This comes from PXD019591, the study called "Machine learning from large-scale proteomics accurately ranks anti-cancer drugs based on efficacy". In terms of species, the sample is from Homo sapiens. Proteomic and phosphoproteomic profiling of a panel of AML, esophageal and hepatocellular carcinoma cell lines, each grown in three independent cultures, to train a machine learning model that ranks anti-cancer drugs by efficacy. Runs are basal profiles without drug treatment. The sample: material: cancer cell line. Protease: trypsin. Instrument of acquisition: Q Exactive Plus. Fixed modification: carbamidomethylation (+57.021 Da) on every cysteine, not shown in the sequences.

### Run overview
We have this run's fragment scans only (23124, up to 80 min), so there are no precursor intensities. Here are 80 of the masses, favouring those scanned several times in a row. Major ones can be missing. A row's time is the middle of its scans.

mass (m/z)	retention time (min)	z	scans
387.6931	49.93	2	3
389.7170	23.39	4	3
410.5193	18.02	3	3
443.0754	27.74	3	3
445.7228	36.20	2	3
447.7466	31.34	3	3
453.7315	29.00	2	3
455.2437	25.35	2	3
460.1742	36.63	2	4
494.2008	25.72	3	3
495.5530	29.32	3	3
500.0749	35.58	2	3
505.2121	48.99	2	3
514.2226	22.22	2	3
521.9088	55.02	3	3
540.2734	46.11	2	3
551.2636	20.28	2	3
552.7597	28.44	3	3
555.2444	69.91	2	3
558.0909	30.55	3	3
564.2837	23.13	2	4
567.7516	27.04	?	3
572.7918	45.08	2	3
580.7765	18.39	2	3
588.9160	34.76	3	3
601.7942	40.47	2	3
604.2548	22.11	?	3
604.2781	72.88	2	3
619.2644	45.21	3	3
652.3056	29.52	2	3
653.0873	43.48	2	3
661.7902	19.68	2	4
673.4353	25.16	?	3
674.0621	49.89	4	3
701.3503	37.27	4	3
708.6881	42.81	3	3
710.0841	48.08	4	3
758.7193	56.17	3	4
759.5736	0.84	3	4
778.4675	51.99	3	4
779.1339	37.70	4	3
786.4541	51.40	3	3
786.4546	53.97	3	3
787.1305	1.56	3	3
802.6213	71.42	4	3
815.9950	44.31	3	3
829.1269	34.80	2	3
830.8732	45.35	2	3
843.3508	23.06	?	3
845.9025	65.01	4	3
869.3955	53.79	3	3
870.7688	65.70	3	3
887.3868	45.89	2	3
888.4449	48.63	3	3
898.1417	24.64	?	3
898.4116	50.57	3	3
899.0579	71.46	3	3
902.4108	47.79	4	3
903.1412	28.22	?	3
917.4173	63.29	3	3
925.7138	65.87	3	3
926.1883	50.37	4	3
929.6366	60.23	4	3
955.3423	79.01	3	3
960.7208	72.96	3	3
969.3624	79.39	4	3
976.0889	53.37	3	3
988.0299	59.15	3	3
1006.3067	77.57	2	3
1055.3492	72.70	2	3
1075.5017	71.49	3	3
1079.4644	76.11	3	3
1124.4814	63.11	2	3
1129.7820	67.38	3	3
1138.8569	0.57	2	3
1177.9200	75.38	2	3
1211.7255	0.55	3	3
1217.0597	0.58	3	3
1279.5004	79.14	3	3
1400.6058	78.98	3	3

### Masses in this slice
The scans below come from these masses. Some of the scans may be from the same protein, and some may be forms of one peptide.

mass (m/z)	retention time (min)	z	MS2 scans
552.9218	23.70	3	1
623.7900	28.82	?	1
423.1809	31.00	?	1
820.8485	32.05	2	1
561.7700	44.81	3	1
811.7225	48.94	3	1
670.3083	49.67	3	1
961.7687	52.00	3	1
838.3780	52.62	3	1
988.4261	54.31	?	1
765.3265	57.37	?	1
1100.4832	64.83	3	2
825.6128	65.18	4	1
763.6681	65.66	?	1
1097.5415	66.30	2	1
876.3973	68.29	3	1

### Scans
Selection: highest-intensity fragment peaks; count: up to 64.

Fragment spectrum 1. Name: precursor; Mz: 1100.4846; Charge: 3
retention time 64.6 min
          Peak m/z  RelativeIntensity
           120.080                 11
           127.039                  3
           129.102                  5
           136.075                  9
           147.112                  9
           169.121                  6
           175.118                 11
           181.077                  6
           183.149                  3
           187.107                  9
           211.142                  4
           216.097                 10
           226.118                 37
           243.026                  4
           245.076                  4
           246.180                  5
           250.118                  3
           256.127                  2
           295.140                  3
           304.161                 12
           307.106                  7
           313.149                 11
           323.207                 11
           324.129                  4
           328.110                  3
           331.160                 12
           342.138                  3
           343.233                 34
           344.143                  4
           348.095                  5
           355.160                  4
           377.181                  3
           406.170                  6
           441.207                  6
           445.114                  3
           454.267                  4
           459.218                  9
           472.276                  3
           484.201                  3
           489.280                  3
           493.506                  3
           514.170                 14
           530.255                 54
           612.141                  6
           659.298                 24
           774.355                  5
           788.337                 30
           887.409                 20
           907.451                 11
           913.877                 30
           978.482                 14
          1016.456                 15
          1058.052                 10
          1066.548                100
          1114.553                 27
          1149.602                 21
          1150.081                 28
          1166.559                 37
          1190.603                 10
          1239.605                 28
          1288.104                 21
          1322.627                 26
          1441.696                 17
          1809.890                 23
Assignment: GSVSQPS[Phospho]T[Phospho]PS[Phospho]PPKPTGIFQTSANSSFEPVK (moderate, 75%)
Annotation: y1 (147.112); y2 (246.180); y3 (343.233); y4 (472.276); y8 (907.451); y9 (978.482); y11 (1166.559); y13 (1441.696); y17 (1809.890); y20^2 (1066.548); b4 (331.160); b5 (459.218); y1-18 (129.102); y4-18 (454.267); y20-17^2 (1058.052); y22-98^2 (1149.602); b3-18 (226.118); b4-18 (313.149); b5-18 (441.207); internal-SV (187.107); internal-SQ (216.097); internal-PTG (256.127); internal-PPK (323.207); internal-FQT (377.181); imm. F (120.080)

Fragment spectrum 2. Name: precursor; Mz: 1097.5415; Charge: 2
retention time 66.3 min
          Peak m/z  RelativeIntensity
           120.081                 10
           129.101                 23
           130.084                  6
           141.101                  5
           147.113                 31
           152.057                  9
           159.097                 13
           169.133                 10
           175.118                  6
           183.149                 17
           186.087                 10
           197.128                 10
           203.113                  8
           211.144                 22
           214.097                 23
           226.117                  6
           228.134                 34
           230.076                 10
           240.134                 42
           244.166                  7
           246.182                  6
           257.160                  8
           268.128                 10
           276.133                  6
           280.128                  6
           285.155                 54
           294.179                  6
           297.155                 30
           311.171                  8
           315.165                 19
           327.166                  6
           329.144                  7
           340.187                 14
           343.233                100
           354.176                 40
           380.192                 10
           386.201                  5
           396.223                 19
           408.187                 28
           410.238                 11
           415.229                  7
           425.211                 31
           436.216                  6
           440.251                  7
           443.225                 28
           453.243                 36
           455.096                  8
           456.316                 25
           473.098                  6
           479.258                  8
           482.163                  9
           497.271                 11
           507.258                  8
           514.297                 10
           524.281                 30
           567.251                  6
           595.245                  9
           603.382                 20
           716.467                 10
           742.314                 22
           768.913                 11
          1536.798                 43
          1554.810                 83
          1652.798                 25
Assignment: ASVQGVPLES[Phospho]SNNDIFLPVK (weak, 55%); or ASVQGVPLESS[Phospho]NNDIFLPVK (very weak, 30%)
Annotation (top candidate): y1 (147.113); y2 (246.182); y3 (343.233); y4 (456.316); y5 (603.382); y6 (716.467); y14 (1652.798); b4 (386.201); b5 (443.225); y1-18 (129.101); y1-17 (130.084); y14-98 (1554.810); b3-18 (240.134); b5-18 (425.211); b6-18 (524.281); a5 (415.229); internal-VQG (285.155); internal-SVQ-18 (297.155); internal-SVQ (315.165); internal-PLE (340.187); imm. F (120.081)

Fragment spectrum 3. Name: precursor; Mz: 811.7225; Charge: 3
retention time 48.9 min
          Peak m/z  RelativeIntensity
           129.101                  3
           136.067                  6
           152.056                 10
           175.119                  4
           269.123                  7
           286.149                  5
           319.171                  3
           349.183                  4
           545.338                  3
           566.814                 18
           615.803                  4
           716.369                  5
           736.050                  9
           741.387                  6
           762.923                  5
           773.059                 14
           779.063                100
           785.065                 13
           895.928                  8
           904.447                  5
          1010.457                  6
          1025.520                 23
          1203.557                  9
Assignment: ERPSSAIYPSDS[Phospho]FRQSLLGSR (weak, 45%); or ERPSSAIYPSDSFRQS[Phospho]LLGSR (weak, 45%)
Annotation (top candidate): y1 (175.119); y3 (319.171); y5 (545.338); y10^2 (615.803); b2 (286.149); b7 (741.387); b8 (904.447); b11 (1203.557); y10-98^2 (566.814); y13-98^2 (716.369); y19-98^2 (1025.520); b2-17 (269.123); b16-98^2 (895.928); precursor-98^3 (779.063)

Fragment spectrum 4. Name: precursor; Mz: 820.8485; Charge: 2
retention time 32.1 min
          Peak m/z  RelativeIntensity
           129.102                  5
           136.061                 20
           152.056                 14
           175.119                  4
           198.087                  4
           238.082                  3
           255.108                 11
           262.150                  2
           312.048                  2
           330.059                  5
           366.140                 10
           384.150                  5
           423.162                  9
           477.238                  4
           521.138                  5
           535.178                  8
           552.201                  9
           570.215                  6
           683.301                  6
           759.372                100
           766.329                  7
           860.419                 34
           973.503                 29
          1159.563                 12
Assignment: EGS[Phospho]QGELTPANSQSR (very strong, 99%)
Annotation: y1 (175.119); y2 (262.150); y4 (477.238); y7 (759.372); y8 (860.419); y9 (973.503); y11 (1159.563); b4-98 (384.150); b5-18 (521.138); b6-98 (570.215); b7-98 (683.301)

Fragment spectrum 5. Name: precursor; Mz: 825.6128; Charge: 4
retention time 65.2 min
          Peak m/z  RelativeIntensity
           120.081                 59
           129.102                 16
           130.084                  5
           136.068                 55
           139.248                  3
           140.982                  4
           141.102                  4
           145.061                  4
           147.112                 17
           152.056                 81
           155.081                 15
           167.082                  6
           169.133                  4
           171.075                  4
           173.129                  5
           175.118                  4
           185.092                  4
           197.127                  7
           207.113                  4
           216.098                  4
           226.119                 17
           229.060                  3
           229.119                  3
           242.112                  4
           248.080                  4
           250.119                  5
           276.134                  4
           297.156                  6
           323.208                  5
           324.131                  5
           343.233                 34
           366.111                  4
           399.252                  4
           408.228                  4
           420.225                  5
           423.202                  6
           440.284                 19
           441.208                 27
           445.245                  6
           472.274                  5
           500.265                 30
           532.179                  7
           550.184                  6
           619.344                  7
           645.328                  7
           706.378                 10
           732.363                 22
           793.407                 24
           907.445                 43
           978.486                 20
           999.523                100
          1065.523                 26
Assignment: GSVS[Phospho]QPST[Phospho]PS[Phospho]PPKPTGIFQTSANSSFEPVK (very weak, 20%); or GSVS[Phospho]QPS[Phospho]TPS[Phospho]PPKPTGIFQTSANSSFEPVK (very weak, 10%); or GSVSQPS[Phospho]T[Phospho]PS[Phospho]PPKPTGIFQTSANSSFEPVK (very weak, 10%); or GSVSQPST[Phospho]PS[Phospho]PPKPT[Phospho]GIFQTSANSSFEPVK (very weak, 5%)
Annotation (top candidate): y1 (147.112); y3 (343.233); y4 (472.274); y5 (619.344); y6 (706.378); y7 (793.407); y8 (907.445); y9 (978.486); y10 (1065.523); b2 (145.061); y1-18 (129.102); y1-17 (130.084); b3-18 (226.119); b5-98 (441.208); internal-PPK (323.208); imm. F (120.081)

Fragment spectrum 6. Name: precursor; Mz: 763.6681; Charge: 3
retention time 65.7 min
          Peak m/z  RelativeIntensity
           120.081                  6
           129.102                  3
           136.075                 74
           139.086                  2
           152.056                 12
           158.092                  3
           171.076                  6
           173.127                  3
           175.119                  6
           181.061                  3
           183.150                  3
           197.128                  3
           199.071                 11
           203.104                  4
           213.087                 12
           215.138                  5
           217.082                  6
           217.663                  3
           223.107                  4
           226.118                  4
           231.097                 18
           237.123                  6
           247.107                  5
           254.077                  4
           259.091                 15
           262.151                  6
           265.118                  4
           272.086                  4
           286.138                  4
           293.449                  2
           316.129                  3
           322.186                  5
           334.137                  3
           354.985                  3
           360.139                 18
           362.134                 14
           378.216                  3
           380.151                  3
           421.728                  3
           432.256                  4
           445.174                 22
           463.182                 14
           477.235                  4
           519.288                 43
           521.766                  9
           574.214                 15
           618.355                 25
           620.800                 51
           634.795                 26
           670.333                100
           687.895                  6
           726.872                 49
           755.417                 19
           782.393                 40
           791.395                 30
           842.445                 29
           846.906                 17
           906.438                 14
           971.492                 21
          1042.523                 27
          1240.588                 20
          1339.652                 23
Assignment: ESYTEEIVS[Phospho]EAESHVSGISR (very strong, 99%)
Annotation: y1 (175.119); y2 (262.151); y4 (432.256); y5 (519.288); y6 (618.355); y7 (755.417); y7^2 (378.216); y8 (842.445); y8^2 (421.728); y9 (971.492); y10 (1042.523); y10^2 (521.766); b2 (217.082); y1-17 (158.092); y12-98 (1240.588); y12-98^2 (620.800); y13-98 (1339.652); y13-98^2 (670.333); y14-98^2 (726.872); y15-98^2 (791.395); y17-98^2 (906.438); b2-18 (199.071); b3-18 (362.134); b4-18 (463.182); internal-TE-28 (203.104); internal-TE-18 (213.087); internal-TE (231.097); internal-YT-28 (237.123); internal-YT-18 (247.107); internal-EE (259.091); internal-YT (265.118); internal-TEE (360.139); imm. Y (136.075)

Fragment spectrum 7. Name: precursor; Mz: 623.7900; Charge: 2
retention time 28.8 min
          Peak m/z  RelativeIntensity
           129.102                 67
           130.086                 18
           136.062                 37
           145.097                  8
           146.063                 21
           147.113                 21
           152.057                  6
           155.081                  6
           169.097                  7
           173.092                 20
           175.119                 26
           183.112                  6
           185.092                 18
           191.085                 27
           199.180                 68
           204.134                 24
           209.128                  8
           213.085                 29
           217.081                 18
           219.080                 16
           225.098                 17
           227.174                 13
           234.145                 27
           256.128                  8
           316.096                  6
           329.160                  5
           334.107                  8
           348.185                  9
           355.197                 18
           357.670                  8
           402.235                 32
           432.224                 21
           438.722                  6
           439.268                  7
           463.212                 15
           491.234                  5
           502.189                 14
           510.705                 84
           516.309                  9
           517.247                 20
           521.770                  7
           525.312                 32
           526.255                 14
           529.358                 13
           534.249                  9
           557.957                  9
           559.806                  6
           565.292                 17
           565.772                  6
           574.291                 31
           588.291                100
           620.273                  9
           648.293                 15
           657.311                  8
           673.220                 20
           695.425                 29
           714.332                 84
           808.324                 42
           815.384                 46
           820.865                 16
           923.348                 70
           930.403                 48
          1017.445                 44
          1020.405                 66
Assignment: IIPDCNADNSK (very strong, 99%)
Annotation: y1 (147.113); y2 (234.145); y3 (348.185); y4 (463.212); y5 (534.249); y6 (648.293); y7 (808.324); y8 (923.348); y9 (1020.405); y9^2 (510.705); b2 (227.174); y1-18 (129.102); y1-17 (130.086); y9-17^2 (502.189); a2 (199.180); internal-PDCNAD (673.220)

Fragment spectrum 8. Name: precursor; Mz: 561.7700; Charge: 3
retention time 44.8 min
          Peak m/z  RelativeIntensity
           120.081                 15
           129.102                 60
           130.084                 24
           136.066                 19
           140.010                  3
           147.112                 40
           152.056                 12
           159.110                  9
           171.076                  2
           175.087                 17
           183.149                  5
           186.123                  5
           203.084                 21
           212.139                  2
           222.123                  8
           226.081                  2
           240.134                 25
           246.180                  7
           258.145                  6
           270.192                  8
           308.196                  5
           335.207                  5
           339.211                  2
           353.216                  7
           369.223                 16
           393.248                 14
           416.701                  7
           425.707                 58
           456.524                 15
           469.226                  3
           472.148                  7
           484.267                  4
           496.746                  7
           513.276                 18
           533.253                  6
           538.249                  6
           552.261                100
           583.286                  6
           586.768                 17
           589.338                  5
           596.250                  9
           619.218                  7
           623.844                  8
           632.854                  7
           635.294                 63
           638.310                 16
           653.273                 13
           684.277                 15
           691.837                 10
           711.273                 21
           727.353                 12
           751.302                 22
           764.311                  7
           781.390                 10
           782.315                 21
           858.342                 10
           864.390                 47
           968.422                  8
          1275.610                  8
Assignment: no peptide assigned

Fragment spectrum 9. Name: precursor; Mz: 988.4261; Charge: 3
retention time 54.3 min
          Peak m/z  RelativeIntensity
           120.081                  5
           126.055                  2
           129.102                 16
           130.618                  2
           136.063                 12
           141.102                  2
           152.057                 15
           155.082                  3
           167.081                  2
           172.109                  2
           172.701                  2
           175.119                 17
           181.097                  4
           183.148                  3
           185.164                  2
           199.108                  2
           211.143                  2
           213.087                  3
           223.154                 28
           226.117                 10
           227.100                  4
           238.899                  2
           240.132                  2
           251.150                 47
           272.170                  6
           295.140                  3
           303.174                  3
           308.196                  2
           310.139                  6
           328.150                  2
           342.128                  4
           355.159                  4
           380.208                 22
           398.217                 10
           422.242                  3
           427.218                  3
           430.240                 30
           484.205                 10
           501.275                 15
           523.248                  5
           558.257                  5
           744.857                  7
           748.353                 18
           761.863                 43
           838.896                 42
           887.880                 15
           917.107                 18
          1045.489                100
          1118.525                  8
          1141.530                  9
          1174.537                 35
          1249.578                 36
Assignment: HLFSS[Phospho]TENLAAGS[Phospho]WKEPAEGGGLSSDR (very weak, 25%); or HLFS[Phospho]STENLAAGS[Phospho]WKEPAEGGGLSSDR (very weak, 25%); or HLFSST[Phospho]ENLAAGS[Phospho]WKEPAEGGGLSSDR (very weak, 15%); or HLFS[Phospho]S[Phospho]TENLAAGSWKEPAEGGGLSSDR (very weak, 10%)
Annotation (top candidate): y1 (175.119); y8 (748.353); y11 (1045.489); y11^2 (523.248); y12 (1174.537); y14^2 (744.857); b2 (251.150); b3 (398.217); b3-18 (380.208); a2 (223.154); internal-EP-28 (199.108); internal-EP (227.100); internal-PAEG (355.159); imm. F (120.081)

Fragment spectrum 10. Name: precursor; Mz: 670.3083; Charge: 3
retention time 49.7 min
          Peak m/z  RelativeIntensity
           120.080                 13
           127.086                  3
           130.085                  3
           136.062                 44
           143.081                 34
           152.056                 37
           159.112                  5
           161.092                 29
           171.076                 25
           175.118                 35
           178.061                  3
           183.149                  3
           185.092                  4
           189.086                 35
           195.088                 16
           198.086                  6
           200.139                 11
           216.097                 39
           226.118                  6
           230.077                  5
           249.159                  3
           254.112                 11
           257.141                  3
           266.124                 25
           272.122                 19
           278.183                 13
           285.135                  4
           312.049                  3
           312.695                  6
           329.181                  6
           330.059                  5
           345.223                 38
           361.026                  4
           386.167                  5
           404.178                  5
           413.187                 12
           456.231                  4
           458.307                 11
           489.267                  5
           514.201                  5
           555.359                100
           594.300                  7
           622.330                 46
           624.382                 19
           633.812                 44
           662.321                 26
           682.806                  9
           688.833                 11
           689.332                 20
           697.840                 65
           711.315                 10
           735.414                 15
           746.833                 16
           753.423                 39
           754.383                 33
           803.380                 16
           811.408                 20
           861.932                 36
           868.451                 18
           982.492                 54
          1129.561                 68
Assignment: STTNIAGHFNDES[Phospho]PLGLR (very strong, 99%)
Annotation: y1 (175.118); y3 (345.223); y4 (458.307); y5 (555.359); y5^2 (278.183); y11^2 (682.806); y12^2 (711.315); y13^2 (746.833); y14^2 (803.380); b2 (189.086); b4 (404.178); y6-98 (624.382); y6-98^2 (312.695); y7-98 (753.423); y8-98 (868.451); y9-98 (982.492); y10-98 (1129.561); y11-98^2 (633.812); y12-98^2 (662.321); y13-98^2 (697.840); y14-98^2 (754.383); y15-98^2 (811.408); y16-98^2 (861.932); b2-18 (171.076); b3-18 (272.122); b4-18 (386.167); a2 (161.092); internal-GH (195.088); internal-TN-18 (198.086); internal-TN (216.097); internal-ND (230.077); internal-HF-28 (257.141); internal-AGH (266.124); internal-HF (285.135); internal-TNI (329.181); internal-HFND (514.201); imm. F (120.080)

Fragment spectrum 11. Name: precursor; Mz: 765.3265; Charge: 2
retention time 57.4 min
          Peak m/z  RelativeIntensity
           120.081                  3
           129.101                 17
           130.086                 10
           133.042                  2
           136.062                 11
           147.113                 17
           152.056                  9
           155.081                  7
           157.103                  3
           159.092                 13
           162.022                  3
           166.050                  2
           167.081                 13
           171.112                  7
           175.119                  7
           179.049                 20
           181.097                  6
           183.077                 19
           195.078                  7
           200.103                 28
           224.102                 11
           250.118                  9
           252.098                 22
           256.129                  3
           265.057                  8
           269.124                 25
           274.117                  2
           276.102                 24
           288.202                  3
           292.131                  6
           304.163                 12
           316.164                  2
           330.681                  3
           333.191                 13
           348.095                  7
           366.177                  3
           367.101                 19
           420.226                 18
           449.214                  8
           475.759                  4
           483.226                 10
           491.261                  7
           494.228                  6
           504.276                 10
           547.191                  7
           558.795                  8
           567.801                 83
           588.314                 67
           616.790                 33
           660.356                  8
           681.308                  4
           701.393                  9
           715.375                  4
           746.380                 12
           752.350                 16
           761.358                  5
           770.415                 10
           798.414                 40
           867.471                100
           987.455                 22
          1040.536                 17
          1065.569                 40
Assignment: AQS[Phospho]PTPS[Phospho]LPASWK (very strong, 98%)
Annotation: y1 (147.113); y2 (333.191); y3 (420.226); y4 (491.261); y5 (588.314); y6 (701.393); y8^2 (483.226); b2 (200.103); b3 (367.101); y1-18 (129.101); y1-17 (130.086); y2-17 (316.164); y7-98 (770.415); y8-98 (867.471); y10-98 (1065.569); y11-98^2 (616.790); b2-17 (183.077); b3-98 (269.124); b4-98 (366.177); b5-18 (547.191); internal-PAS (256.129); internal-S[Phospho]P (265.057); internal-SW (274.117); imm. W (159.092)

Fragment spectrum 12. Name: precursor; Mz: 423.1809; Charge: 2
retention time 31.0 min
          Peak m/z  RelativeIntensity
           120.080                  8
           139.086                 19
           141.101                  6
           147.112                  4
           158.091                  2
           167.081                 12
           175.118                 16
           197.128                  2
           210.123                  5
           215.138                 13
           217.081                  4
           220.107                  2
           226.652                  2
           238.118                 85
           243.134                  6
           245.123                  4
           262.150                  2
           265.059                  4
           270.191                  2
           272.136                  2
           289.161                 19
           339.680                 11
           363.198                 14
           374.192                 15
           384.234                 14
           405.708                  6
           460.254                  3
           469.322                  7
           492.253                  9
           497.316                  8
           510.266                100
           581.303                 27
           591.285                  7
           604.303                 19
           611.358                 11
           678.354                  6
Assignment: S[Phospho]PAFTSR (very strong, 99%)
Annotation: y1 (175.118); y2 (262.150); y3 (363.198); y4 (510.266); y5 (581.303); y6 (678.354); y6^2 (339.680); b2 (265.059); y1-17 (158.091); y2-17 (245.123); y4-18 (492.253); b2-98 (167.081); b3-98 (238.118); precursor-98^2 (374.192); imm. F (120.080)

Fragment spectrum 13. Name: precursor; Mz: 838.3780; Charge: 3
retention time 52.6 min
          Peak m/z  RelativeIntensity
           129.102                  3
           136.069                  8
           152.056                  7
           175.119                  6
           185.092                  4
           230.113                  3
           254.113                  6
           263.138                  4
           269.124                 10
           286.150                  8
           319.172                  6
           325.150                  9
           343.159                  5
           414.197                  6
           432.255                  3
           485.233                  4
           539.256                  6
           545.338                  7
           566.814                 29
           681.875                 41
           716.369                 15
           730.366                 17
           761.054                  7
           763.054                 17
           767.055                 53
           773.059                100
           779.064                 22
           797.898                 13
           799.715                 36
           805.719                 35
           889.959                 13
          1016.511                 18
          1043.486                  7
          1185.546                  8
Assignment: ERPSS[Phospho]AIYPSDSFRQS[Phospho]LLGSR (very weak, 35%); or ERPSS[Phospho]AIYPSDS[Phospho]FRQSLLGSR (very weak, 30%); or ERPS[Phospho]SAIYPSDSFRQS[Phospho]LLGSR (very weak, 10%); or ERPS[Phospho]SAIYPSDS[Phospho]FRQSLLGSR (very weak, 10%)
Annotation (top candidate): y1 (175.119); y3 (319.172); y4 (432.255); y5 (545.338); b2 (286.150); y10-98^2 (566.814); y13-98^2 (716.369); y14-98^2 (797.898); y16-98^2 (889.959); b2-17 (269.124); b5-98 (539.256); b11-98 (1185.546); precursor-98^3 (805.719)

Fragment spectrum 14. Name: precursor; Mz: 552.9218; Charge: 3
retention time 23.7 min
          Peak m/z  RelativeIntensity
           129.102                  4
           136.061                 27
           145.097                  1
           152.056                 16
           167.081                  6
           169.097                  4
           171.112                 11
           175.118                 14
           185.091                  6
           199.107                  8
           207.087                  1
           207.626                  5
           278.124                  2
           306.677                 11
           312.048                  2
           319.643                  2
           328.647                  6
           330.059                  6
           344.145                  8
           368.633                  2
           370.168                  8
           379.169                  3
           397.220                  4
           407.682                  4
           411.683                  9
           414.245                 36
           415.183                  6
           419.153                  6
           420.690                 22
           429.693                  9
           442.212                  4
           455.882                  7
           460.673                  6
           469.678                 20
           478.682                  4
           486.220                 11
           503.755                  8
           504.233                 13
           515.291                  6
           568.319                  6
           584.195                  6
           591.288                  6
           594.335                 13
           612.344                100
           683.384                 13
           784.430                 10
Assignment: S[Phospho]HHAASTTTAPTPAAR (very strong, 98%)
Annotation: y1 (175.118); y4 (414.245); y4^2 (207.626); y5 (515.291); y6 (612.344); y6^2 (306.677); y7 (683.384); y8 (784.430); b5 (584.195); y4-17 (397.220); y6-18 (594.335); b2-98 (207.087); b3-98 (344.145); b4-98 (415.183); b5-98 (486.220); b9-18^2 (478.682); internal-AP (169.097); internal-PT-28 (171.112); internal-PT (199.107)

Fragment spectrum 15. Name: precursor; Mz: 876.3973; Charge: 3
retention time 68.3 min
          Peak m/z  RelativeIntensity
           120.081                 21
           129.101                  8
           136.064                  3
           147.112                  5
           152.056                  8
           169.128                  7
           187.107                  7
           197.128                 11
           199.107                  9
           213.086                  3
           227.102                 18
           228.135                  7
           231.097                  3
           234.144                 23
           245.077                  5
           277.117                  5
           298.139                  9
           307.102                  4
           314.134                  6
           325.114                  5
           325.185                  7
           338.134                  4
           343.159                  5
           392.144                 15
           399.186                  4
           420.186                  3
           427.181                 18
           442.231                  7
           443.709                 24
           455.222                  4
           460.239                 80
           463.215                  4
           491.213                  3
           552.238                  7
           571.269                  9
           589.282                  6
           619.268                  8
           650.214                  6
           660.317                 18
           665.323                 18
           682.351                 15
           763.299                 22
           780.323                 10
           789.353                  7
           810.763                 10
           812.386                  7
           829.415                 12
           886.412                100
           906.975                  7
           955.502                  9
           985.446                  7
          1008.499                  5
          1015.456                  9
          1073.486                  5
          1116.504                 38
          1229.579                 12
Assignment: QGS[Phospho]SLNLFEDVQITEPEAEPESK (weak, 50%); or QGSS[Phospho]LNLFEDVQITEPEAEPESK (weak, 45%)
Annotation (top candidate): y1 (147.112); y2 (234.144); y4 (460.239); y5 (589.282); y6 (660.317); y7 (789.353); y8 (886.412); y8^2 (443.709); y9 (1015.456); y10 (1116.504); y11 (1229.579); b7 (780.323); y1-18 (129.101); y4-18 (442.231); y5-18 (571.269); b5-98 (455.222); b6-17 (650.214); b7-98 (682.351); b7-17 (763.299); b8-98 (829.415); b10-98 (1073.486); internal-EP-28 (199.107); internal-TE-18 (213.086); internal-EP (227.102); internal-LN (228.135); internal-TE (231.097); internal-ED (245.077); internal-FE (277.117); internal-PEA (298.139); internal-PES (314.134); internal-DVQ (343.159); internal-FED (392.144); internal-EPEA (427.181); internal-FEDV (491.213); imm. F (120.081)

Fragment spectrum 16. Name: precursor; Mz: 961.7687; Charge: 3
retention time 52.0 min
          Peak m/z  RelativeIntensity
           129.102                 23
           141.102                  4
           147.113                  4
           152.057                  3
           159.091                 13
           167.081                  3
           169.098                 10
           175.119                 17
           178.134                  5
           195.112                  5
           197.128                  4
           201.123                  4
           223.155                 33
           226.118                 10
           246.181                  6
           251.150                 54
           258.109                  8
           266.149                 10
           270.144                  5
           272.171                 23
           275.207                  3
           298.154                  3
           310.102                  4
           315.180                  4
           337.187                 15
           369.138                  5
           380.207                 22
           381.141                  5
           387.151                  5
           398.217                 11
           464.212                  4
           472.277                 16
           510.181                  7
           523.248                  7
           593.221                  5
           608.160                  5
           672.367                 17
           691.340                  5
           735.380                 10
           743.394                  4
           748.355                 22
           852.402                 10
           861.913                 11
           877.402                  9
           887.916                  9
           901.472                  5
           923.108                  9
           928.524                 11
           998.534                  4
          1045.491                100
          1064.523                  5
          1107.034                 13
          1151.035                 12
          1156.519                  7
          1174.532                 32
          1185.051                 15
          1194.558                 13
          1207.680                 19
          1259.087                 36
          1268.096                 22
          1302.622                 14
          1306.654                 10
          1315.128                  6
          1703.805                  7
Assignment: HLFSS[Phospho]TENLAAGSWKEPAEGGGLSSDR (moderate, 70%); or HLFS[Phospho]STENLAAGSWKEPAEGGGLSSDR (very weak, 20%); or HLFSST[Phospho]ENLAAGSWKEPAEGGGLSSDR (very weak, 10%)
Annotation (top candidate): y1 (175.119); y4 (464.212); y7 (691.340); y8 (748.355); y9 (877.402); y11 (1045.491); y11^2 (523.248); y12 (1174.532); y13 (1302.622); y17 (1703.805); y17^2 (852.402); y18^2 (887.916); b2 (251.150); b3 (398.217); y12-18 (1156.519); y23-98^2 (1151.035); y24-98^2 (1194.558); y25-98^2 (1268.096); b3-18 (380.207); a2 (223.155); internal-PA-28 (141.102); internal-PA (169.098); internal-LS (201.123); internal-AEG (258.109); internal-WK (315.180); imm. W (159.091)

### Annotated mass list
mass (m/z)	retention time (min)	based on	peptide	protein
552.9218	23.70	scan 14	S[Phospho]HHAASTTTAPTPAAR	HUWE1
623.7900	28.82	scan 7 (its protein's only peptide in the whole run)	IIPDCNADNSK	USF2 (rests on one peptide)
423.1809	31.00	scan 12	S[Phospho]PAFTSR	HUWE1
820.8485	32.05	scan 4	EGS[Phospho]QGELTPANSQSR	GPS1
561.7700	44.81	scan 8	unlabelled	-
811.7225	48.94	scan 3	ERPSSAIYPSDS[Phospho]FRQSLLGSR (site uncertain)	ARHGEF2
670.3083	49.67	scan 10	STTNIAGHFNDES[Phospho]PLGLR	ARHGEF2
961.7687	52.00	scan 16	HLFSS[Phospho]TENLAAGSWKEPAEGGGLSSDR (site uncertain)	RAB11FIP1
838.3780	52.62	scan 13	ERPSS[Phospho]AIYPSDSFRQS[Phospho]LLGSR (site uncertain)	ARHGEF2
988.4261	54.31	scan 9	HLFSS[Phospho]TENLAAGS[Phospho]WKEPAEGGGLSSDR (only a guess)	RAB11FIP1, if the peptide is right
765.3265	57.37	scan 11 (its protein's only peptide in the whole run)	AQS[Phospho]PTPS[Phospho]LPASWK	SYNPO2 (rests on one peptide)
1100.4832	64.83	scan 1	GSVSQPS[Phospho]T[Phospho]PS[Phospho]PPKPTGIFQTSANSSFEPVK (uncertain)	SEC16A, if the peptide is right
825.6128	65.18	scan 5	GSVS[Phospho]QPST[Phospho]PS[Phospho]PPKPTGIFQTSANSSFEPVK (only a guess)	SEC16A, if the peptide is right
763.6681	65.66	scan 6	ESYTEEIVS[Phospho]EAESHVSGISR	DNTTIP2
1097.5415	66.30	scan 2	ASVQGVPLES[Phospho]SNNDIFLPVK (site uncertain)	MIS18BP1
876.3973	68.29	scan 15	QGS[Phospho]SLNLFEDVQITEPEAEPESK (site uncertain)	RAB11FIP1

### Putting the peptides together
- Scans 3, 10 and 13: 2 peptides of Rho guanine nucleotide exchange factor 2 (ARHGEF2, Q92974). These scans cover residues 118-138 and 151-168 of its 986 residues.
- Scans 12 and 14: 2 peptides of E3 ubiquitin-protein ligase HUWE1 (HUWE1, Q7Z6Z7). These scans cover residues 1084-1099 and 3127-3133 of its 4374 residues.
- Scans 15 and 16: 2 peptides of Rab11 family-interacting protein 1 (RAB11FIP1, Q6WKZ4). These scans cover residues 353-379 and 498-520 of its 1283 residues. Scan 9 may belong here too.